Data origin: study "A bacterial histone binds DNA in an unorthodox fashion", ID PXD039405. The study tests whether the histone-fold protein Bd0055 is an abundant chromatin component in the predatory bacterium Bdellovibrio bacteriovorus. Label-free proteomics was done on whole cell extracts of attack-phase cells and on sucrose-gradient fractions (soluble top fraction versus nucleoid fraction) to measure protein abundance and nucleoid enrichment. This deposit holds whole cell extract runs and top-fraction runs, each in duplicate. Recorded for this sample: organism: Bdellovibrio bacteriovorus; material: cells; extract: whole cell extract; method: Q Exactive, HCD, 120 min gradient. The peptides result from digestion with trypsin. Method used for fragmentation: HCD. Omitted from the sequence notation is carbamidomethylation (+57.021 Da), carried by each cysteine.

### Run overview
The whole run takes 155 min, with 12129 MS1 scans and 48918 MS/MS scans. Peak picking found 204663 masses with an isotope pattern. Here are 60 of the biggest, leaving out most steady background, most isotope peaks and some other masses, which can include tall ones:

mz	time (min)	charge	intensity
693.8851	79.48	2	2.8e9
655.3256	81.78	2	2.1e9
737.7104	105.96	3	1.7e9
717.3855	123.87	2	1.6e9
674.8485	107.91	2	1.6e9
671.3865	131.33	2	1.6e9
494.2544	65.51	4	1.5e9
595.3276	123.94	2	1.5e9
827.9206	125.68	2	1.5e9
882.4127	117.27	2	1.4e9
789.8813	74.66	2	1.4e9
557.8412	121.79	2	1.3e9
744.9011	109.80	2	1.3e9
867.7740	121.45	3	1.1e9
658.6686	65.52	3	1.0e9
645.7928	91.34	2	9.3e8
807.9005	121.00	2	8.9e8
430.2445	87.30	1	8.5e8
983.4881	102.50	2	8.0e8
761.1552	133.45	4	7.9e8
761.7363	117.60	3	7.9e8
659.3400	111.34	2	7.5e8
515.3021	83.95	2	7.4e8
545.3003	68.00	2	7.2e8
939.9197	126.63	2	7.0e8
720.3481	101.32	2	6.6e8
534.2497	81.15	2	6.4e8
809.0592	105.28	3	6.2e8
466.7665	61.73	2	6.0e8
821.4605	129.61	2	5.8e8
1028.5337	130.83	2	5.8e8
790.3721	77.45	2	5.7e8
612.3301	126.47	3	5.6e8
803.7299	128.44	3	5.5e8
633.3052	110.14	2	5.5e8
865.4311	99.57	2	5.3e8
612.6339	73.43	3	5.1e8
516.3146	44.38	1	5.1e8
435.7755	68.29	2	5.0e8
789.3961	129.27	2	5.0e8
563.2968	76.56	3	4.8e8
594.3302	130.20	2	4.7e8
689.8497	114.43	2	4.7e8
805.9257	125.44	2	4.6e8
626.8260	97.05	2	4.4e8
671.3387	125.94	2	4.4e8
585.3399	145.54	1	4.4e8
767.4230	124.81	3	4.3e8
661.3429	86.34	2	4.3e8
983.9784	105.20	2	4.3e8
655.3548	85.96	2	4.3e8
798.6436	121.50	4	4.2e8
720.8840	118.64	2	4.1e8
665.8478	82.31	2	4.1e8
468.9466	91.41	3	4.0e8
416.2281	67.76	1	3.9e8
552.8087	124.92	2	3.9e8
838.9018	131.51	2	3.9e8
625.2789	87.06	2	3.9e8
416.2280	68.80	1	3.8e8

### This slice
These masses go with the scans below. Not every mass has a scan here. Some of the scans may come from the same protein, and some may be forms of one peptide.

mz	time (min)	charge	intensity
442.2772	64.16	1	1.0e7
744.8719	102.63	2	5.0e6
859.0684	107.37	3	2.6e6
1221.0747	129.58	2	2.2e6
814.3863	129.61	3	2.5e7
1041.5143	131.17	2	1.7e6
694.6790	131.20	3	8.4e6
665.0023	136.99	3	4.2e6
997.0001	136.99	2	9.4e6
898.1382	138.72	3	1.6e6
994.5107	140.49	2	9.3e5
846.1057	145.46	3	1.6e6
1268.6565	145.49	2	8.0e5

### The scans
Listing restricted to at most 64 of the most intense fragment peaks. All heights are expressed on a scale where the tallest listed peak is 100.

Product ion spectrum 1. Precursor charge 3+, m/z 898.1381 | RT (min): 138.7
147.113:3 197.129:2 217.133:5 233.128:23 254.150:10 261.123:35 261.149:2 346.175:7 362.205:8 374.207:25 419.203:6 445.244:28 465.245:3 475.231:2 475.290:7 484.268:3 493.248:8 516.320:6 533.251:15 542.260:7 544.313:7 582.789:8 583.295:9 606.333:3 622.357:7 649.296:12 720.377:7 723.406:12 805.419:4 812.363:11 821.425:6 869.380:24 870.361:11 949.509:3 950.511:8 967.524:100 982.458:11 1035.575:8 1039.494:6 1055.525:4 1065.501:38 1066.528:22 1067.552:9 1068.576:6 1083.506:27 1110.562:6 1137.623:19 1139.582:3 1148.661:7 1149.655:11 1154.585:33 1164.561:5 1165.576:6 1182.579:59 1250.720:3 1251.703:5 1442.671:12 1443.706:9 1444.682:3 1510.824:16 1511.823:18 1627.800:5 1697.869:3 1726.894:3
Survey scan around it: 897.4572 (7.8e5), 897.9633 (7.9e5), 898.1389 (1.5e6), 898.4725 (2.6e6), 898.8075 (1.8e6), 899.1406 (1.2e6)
Suggested sequence: RFDTEYGLTVPYLAVPFTFLNTK - confident, 99%
Peak identities: y1 = 147.113, VP internal = 197.129, PY-CO internal = 233.128, PY internal = 261.123, PFT internal = 346.175, y3 = 362.205, PYL internal = 374.207, b3 = 419.203, PYLA internal = 445.244, y4 = 475.290, y8²⁺ = 484.268, PFTF internal = 493.248, b9-H2O²⁺ = 533.251, b9²⁺ = 542.260, PYLAV internal = 544.313, b10-H2O²⁺ = 582.789, b10-H2O²⁺+i = 583.295, PFTFL internal = 606.333, y5 = 622.357, b5 = 649.296, PFTFLN internal = 720.377, y6 = 723.406, b6 = 812.363, b7 = 869.380, y8-H2O = 949.509, y8-NH3 = 950.511, y8 = 967.524, b8 = 982.458, b9-H2O = 1065.501, b9 = 1083.506, y10 = 1137.623, a10 = 1154.585, b10-H2O = 1164.561, b10 = 1182.579, y11 = 1250.720, b12 = 1442.671, y13 = 1510.824, y13+i = 1511.823

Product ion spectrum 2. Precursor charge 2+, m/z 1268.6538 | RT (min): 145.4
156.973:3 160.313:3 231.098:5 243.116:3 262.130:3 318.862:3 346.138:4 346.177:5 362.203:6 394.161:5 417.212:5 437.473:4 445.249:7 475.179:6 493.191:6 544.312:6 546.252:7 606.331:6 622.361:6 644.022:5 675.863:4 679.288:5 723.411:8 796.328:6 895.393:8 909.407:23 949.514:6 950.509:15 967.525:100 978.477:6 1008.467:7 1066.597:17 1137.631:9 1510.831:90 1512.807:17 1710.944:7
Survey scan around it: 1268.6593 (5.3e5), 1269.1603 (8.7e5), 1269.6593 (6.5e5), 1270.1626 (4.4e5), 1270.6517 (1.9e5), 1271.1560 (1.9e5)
Compared with scan 1, the neutral mass is about 156.10 Da lighter. Recurring here: that scan's y3, y5, y6, y8, y10 and y13. Moved by the same mass: scan 1's b5 to 493.191 (b4 here).
Suggested sequence: FDTEYGLTVPYLAVPFTFLNTK - probable, 90%
Peak identities: TE internal = 231.098, b3-H2O = 346.138, PFT internal = 346.177, y3 = 362.203, TEY internal = 394.161, b4-H2O = 475.179, b4 = 493.191, PYLAV internal = 544.312, PFTFL internal = 606.331, y5 = 622.361, y6 = 723.411, b8-H2O = 909.407, y8-H2O = 949.514, y8-NH3 = 950.509, y8 = 967.525, b9-H2O = 1008.467, y9 = 1066.597, y10 = 1137.631, y13 = 1510.831, y15 = 1710.944

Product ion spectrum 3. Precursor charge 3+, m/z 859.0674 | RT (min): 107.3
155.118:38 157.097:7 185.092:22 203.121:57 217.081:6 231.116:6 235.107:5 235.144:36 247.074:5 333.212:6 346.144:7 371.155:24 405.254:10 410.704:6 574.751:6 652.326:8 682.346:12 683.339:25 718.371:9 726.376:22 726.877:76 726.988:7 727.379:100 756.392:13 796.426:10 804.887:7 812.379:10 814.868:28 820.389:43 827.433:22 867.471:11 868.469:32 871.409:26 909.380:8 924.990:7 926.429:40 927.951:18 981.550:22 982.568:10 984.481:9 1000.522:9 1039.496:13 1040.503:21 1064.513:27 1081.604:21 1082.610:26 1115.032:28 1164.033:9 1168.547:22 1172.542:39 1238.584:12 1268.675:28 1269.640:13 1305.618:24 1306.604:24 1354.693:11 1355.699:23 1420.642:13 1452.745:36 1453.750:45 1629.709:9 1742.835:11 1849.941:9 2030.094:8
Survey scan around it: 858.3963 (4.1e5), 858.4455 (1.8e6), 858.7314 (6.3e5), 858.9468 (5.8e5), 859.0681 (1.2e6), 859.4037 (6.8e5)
Suggested sequence: no reliable match

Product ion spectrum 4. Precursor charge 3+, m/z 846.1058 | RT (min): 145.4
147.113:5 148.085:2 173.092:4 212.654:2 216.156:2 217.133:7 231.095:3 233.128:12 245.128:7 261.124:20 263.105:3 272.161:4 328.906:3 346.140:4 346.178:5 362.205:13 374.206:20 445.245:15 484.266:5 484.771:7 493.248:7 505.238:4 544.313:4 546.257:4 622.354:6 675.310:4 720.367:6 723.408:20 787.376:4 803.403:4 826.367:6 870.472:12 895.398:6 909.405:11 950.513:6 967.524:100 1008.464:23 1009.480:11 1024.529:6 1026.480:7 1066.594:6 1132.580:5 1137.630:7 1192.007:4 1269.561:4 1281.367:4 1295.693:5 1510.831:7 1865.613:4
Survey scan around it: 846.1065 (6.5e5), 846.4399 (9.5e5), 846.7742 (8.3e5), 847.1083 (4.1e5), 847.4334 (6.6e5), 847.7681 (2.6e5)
Same neutral mass as scan 2, at another charge and at about the same time. The peaks in common include scan 2's y3, y5, y6, y8, y9, y10 and y13.
Suggested sequence: FDTEYGLTVPYLAVPFTFLNTK - confident, 99%
Peak identities: y1 = 147.113, y3-NH3²⁺ = 173.092, PF-CO internal = 217.133, PY-CO internal = 233.128, PF internal = 245.128, PY internal = 261.124, b2 = 263.105, GLT internal = 272.161, b3-H2O = 346.140, PFT internal = 346.178, y3 = 362.205, PYL internal = 374.206, PYLA internal = 445.245, y8²⁺ = 484.266, PFTF internal = 493.248, PYLAV internal = 544.313, y5 = 622.354, PFTFLN internal = 720.367, y6 = 723.408, b7 = 826.367, y7 = 870.472, b8-H2O = 909.405, y8 = 967.524, b9-H2O = 1008.464, b9 = 1026.480, y9 = 1066.594, y10 = 1137.630, y13 = 1510.831

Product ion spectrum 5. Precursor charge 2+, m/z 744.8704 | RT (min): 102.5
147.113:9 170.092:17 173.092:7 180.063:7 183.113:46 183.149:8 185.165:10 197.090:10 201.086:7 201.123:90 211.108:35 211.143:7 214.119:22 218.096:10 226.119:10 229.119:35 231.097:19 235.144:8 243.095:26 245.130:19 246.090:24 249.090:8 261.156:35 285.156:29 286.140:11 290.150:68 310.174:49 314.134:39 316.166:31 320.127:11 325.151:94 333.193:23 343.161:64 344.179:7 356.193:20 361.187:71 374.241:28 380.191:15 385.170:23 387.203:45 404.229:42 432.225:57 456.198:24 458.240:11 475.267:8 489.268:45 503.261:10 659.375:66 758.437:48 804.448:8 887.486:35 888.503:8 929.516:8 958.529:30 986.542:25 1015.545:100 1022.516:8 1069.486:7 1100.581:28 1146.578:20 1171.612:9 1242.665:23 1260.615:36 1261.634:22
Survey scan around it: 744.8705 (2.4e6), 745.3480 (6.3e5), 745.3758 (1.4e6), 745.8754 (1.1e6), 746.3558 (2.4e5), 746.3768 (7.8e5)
Suggested sequence: EVNMGAEVGIDLNK - confident, 99%
Peak identities: y1 = 147.113, AE-CO internal = 173.092, AE internal = 201.086, a2 = 201.123, b2-H2O = 211.108, VN internal = 214.119, NM-CO internal = 218.096, b2 = 229.119, NM internal = 246.090, y2 = 261.156, EVG internal = 286.140, b3-H2O = 325.151, b3 = 343.161, y3 = 374.241, b4-H2O = 456.198, y4 = 489.268, y6 = 659.375, y7 = 758.437, y8 = 887.486, y9 = 958.529, y10 = 1015.545, y11 = 1146.578, y12 = 1260.615

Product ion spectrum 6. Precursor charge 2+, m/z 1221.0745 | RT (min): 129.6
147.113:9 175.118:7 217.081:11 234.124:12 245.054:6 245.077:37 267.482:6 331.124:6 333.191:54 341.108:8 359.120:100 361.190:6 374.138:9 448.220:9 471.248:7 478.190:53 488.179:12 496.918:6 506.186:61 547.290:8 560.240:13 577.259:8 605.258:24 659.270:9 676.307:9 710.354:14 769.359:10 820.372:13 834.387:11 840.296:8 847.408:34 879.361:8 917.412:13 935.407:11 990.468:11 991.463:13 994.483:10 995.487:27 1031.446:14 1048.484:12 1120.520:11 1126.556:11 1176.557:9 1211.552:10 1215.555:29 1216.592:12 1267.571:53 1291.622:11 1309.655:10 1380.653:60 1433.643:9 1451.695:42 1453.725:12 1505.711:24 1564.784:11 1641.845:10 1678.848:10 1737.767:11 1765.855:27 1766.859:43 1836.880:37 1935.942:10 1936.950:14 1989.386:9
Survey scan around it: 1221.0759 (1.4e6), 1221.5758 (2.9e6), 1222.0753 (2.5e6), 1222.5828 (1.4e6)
Suggested sequence: DENFVASNLALGSEFHYVDWK - confident, 99%
Peak identities: y1 = 147.113, a2 = 217.081, b2 = 245.077, a3 = 331.124, y2 = 333.191, b3-H2O = 341.108, b3 = 359.120, NFV internal = 361.190, y3 = 448.220, a4 = 478.190, b4-H2O = 488.179, b4 = 506.186, y4 = 547.290, a5 = 577.259, b5 = 605.258, b6-NH3 = 659.270, b6 = 676.307, y5 = 710.354, y6 = 847.408, b9 = 990.468, b9+i = 991.463, y7 = 994.483, y10 = 1267.571, y11 = 1380.653, y12 = 1451.695, y13 = 1564.784, y14 = 1678.848, y15 = 1765.855, y15+i = 1766.859, y16 = 1836.880, y17 = 1935.942, y17+i = 1936.950

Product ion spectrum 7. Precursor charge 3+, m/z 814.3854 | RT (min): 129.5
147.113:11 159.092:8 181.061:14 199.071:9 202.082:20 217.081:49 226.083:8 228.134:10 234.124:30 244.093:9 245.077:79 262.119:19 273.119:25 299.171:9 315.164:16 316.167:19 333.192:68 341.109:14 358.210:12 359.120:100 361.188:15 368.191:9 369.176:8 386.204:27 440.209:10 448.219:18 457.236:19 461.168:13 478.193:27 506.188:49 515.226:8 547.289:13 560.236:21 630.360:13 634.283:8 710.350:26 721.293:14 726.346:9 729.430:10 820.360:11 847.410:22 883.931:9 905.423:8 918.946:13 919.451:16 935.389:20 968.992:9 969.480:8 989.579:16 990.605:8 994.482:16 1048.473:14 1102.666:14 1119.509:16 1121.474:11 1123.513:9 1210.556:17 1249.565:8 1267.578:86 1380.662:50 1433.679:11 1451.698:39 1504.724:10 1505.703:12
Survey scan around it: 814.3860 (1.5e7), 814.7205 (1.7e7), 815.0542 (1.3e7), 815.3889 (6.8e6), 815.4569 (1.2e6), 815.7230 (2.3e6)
Same neutral mass as scan 6, in a different charge state and at about the same time. Shared peaks include that scan's y3, y4, y5, y6, y7, y10, y11 and y12.
Suggested sequence: DENFVASNLALGSEFHYVDWK - confident, 99%
Peak identities: y1 = 147.113, immonium W = 159.092, SN internal = 202.082, a2 = 217.081, EN-H2O internal = 226.083, NL internal = 228.134, NF-CO internal = 234.124, EN internal = 244.093, b2 = 245.077, NF internal = 262.119, ASN internal = 273.119, NLA internal = 299.171, SNL internal = 315.164, y2-NH3 = 316.167, y2 = 333.192, b3-H2O = 341.109, b3 = 359.120, NFV internal = 361.188, ASNL internal = 386.204, y3 = 448.219, a4 = 478.193, b4 = 506.188, HYVD internal = 515.226, y4 = 547.289, y10²⁺ = 634.283, y5 = 710.350, y12²⁺ = 726.346, y6 = 847.410, y16²⁺ = 918.946, y16²⁺+i = 919.451, y7 = 994.482, y8 = 1123.513, y9 = 1210.556, y10-H2O = 1249.565, y10 = 1267.578, y11 = 1380.662, y12-H2O = 1433.679, y12 = 1451.698

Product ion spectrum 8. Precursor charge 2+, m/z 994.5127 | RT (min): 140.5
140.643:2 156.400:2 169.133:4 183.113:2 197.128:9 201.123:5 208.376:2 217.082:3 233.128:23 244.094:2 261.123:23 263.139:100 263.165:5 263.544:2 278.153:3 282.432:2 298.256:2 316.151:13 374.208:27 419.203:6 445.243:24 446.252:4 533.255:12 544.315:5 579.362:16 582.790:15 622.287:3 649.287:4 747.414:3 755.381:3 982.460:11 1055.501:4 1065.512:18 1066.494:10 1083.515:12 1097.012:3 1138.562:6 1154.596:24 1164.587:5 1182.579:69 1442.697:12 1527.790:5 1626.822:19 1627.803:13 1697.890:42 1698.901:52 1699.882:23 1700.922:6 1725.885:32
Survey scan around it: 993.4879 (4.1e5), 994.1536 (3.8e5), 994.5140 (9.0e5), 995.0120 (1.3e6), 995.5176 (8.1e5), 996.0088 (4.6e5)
Compared with scan 1, this peptide measures about 704.38 Da lighter. The peaks in common include that scan's b3, b5, b8, b9, b10 and b12. Shifted by that mass: that scan's y8 to 263.139 (y2 here).
Suggested sequence: RFDTEYGLTVPYLAVPF - confident, 99%
Peak identities: VP-CO internal = 169.133, TV-H2O internal = 183.113, VP internal = 197.128, TV internal = 201.123, DT internal = 217.082, PY-CO internal = 233.128, PY internal = 261.123, y2 = 263.139, PYL internal = 374.208, b3 = 419.203, PYLA internal = 445.243, b9-H2O²⁺ = 533.255, PYLAV internal = 544.315, b10-H2O²⁺ = 582.790, b5 = 649.287, b8 = 982.460, b9-H2O = 1065.512, b9-NH3 = 1066.494, b9 = 1083.515, b10 = 1182.579, b12 = 1442.697, b14 = 1626.822, a15 = 1697.890, a15+i = 1698.901, b15 = 1725.885

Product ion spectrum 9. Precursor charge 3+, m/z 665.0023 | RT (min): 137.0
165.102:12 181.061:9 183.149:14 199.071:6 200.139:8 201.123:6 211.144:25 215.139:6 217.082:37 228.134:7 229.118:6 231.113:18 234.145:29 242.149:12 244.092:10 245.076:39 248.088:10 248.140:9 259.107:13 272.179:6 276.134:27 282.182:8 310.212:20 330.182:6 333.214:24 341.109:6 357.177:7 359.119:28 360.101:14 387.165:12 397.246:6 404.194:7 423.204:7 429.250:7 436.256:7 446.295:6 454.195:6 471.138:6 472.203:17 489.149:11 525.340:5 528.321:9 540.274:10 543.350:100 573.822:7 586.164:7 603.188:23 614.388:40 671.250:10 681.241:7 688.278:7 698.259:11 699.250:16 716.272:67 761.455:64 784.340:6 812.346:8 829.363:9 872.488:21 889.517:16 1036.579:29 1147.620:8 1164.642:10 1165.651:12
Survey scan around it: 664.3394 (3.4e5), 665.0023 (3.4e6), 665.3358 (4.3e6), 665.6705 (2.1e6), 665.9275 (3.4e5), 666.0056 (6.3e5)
Suggested sequence: DEDENLIQFQFAPLVSK - confident, 99%
Peak identities: PL-CO internal = 183.149, NL-CO internal = 200.139, PL internal = 211.144, y4-NH3²⁺ = 215.139, a2 = 217.082, NL internal = 228.134, y2 = 234.145, IQ internal = 242.149, EN internal = 244.092, b2 = 245.076, QF-CO internal = 248.140, y5²⁺ = 272.179, QF internal = 276.134, APL internal = 282.182, PLV internal = 310.212, y3 = 333.214, DEN-H2O internal = 341.109, ENL internal = 357.177, DEN internal = 359.119, b3 = 360.101, PLVS internal = 397.246, QFQ internal = 404.194, FQF internal = 423.204, FAPL internal = 429.250, y8-H2O²⁺ = 436.256, y4 = 446.295, b4-H2O = 471.138, DENL internal = 472.203, b4 = 489.149, y5-H2O = 525.340, y5 = 543.350, y10-H2O²⁺ = 573.822, b5-NH3 = 586.164, b5 = 603.188, y6 = 614.388, a6 = 688.278, b6-H2O = 698.259, b6-NH3 = 699.250, b6 = 716.272, y7 = 761.455, b7 = 829.363, y8-NH3 = 872.488, y8 = 889.517, y9 = 1036.579, y10-NH3 = 1147.620, y10 = 1164.642, y10+i = 1165.651

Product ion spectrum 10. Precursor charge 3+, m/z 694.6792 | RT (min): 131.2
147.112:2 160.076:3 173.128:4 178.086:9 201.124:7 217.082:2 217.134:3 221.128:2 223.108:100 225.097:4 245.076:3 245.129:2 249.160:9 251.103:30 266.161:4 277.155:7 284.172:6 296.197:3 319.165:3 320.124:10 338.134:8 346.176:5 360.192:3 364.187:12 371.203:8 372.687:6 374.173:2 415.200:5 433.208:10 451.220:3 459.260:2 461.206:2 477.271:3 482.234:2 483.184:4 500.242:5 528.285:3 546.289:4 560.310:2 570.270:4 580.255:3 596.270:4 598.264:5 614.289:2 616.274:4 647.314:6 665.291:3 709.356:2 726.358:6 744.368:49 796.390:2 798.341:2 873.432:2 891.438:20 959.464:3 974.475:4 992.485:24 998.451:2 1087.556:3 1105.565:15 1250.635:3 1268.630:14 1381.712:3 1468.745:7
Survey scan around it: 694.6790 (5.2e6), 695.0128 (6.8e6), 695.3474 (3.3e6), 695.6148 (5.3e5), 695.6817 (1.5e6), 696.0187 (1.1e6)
Suggested sequence: SYSYISLYLTFPFESHK - confident, 99%
Peak identities: y1 = 147.112, IS-CO internal = 173.128, IS internal = 201.124, ES internal = 217.082, FP-CO internal = 217.134, a2 = 223.108, SH internal = 225.097, FP internal = 245.129, YI-CO internal = 249.160, b2 = 251.103, y2-H2O = 266.161, YI internal = 277.155, y2 = 284.172, b3-H2O = 320.124, b3 = 338.134, TFP internal = 346.176, SYI internal = 364.187, y3 = 371.203, y6²⁺ = 372.687, PFE internal = 374.173, SYIS internal = 451.220, LTFP internal = 459.260, PFES internal = 461.206, YISL internal = 477.271, y4-H2O = 482.234, b4-H2O = 483.184, y4 = 500.242, b5-H2O = 596.270, PFESH internal = 598.264, y5 = 647.314, y6-H2O = 726.358, y6 = 744.368, b7-H2O = 796.390, y7-H2O = 873.432, y7 = 891.438, y8-H2O = 974.475, y8 = 992.485, y9-H2O = 1087.556, y9 = 1105.565, y10 = 1268.630, y11 = 1381.712, y12 = 1468.745

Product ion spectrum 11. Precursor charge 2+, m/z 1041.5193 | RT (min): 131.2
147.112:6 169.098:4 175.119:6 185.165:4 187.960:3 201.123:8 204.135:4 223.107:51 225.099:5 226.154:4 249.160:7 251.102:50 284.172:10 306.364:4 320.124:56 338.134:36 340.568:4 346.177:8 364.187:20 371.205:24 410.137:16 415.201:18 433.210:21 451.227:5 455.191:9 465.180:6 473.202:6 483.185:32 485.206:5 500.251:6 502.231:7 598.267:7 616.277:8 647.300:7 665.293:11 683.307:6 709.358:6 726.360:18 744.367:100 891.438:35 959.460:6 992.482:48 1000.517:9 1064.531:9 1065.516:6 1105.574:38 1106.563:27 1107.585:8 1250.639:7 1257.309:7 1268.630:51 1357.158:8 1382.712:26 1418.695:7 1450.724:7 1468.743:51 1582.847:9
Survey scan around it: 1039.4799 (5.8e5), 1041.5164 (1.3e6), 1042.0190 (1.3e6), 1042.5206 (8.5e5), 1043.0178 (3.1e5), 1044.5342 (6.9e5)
The same neutral mass as scan 10, in a different charge state and at about the same time. The peaks in common include that scan's y3, y4, y6, y7, y8, y9, y10 and y12.
Suggested sequence: SYSYISLYLTFPFESHK - confident, 99%
Peak identities: y1 = 147.112, IS internal = 201.123, a2 = 223.107, SH internal = 225.099, b2 = 251.102, y2 = 284.172, b3-H2O = 320.124, b3 = 338.134, TFP internal = 346.177, SYI internal = 364.187, y3 = 371.205, b4-H2O = 483.185, y4 = 500.251, b6-H2O = 683.307, y6-H2O = 726.360, y6 = 744.367, y7 = 891.438, b8-H2O = 959.460, y8 = 992.482, y9 = 1105.574, y10-H2O = 1250.639, y10 = 1268.630, y12-H2O = 1450.724, y12 = 1468.743

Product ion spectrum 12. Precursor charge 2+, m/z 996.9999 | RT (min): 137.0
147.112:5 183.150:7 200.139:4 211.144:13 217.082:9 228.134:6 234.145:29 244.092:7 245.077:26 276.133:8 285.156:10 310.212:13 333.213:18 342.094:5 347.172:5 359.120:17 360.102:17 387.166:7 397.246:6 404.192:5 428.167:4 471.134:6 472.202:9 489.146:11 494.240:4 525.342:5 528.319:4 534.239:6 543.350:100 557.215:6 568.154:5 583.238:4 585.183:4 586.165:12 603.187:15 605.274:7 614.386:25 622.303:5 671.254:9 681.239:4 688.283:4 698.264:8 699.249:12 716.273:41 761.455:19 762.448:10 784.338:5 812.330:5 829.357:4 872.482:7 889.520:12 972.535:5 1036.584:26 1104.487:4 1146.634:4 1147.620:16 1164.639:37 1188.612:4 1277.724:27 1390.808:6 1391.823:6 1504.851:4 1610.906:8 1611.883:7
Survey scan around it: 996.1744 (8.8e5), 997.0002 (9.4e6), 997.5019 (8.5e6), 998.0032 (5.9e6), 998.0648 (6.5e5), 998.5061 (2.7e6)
Same neutral mass as scan 9, in a different charge state and at about the same time. Shared peaks include that scan's y2, y3, y5, y6, y7, y8, y9 and y10.
Suggested sequence: DEDENLIQFQFAPLVSK - confident, 99%
Peak identities: y1 = 147.112, PL-CO internal = 183.150, NL-CO internal = 200.139, PL internal = 211.144, a2 = 217.082, NL internal = 228.134, y2 = 234.145, EN internal = 244.092, b2 = 245.077, QF internal = 276.133, PLV internal = 310.212, y3 = 333.213, b3-H2O = 342.094, QFA internal = 347.172, DEN internal = 359.120, b3 = 360.102, PLVS internal = 397.246, QFQ internal = 404.192, b4-H2O = 471.134, DENL internal = 472.202, b4 = 489.146, FQFA internal = 494.240, y5-H2O = 525.342, y5 = 543.350, b5-H2O = 585.183, b5-NH3 = 586.165, b5 = 603.187, y6 = 614.386, b6-H2O = 698.264, b6-NH3 = 699.249, b6 = 716.273, y7 = 761.455, b7-NH3 = 812.330, b7 = 829.357, y8-NH3 = 872.482, y8 = 889.520, y9 = 1036.584, b9 = 1104.487, y10-H2O = 1146.634, y10-NH3 = 1147.620, y10 = 1164.639, y11 = 1277.724, y12 = 1390.808, y12+i = 1391.823, y13 = 1504.851
Another precursor seems to contribute: VANVPLVLDTPLPEELFK (2+), giving b3 = 285.156, y8 = 972.535, y10 = 1188.612, y14 = 1610.906

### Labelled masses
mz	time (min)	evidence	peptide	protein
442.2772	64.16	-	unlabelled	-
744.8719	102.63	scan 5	EVNMGAEVGIDLNK	Transporter (Q6MM98)
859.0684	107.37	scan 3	unlabelled	-
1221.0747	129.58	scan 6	DENFVASNLALGSEFHYVDWK	Transporter (Q6MM98)
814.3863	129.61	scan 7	DENFVASNLALGSEFHYVDWK	Transporter (Q6MM98)
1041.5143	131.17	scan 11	SYSYISLYLTFPFESHK	Transporter (Q6MM98)
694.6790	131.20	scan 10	SYSYISLYLTFPFESHK	Transporter (Q6MM98)
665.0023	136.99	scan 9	DEDENLIQFQFAPLVSK	Transporter (Q6MM98)
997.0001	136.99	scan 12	DEDENLIQFQFAPLVSK	Transporter (Q6MM98)
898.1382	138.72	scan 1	RFDTEYGLTVPYLAVPFTFLNTK	Transporter (Q6MM98)
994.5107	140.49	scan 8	RFDTEYGLTVPYLAVPF	Transporter (Q6MM98)
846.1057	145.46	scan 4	FDTEYGLTVPYLAVPFTFLNTK	Transporter (Q6MM98)
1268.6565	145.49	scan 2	FDTEYGLTVPYLAVPFTFLNTK	Transporter (Q6MM98)

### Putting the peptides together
- Scans 1, 2, 4, 5, 6, 7, 8, 9, 10, 11 and 12: 7 peptides of Transporter (Bd1738, Q6MM98). These scans cover residues 109-200 of its 204 residues.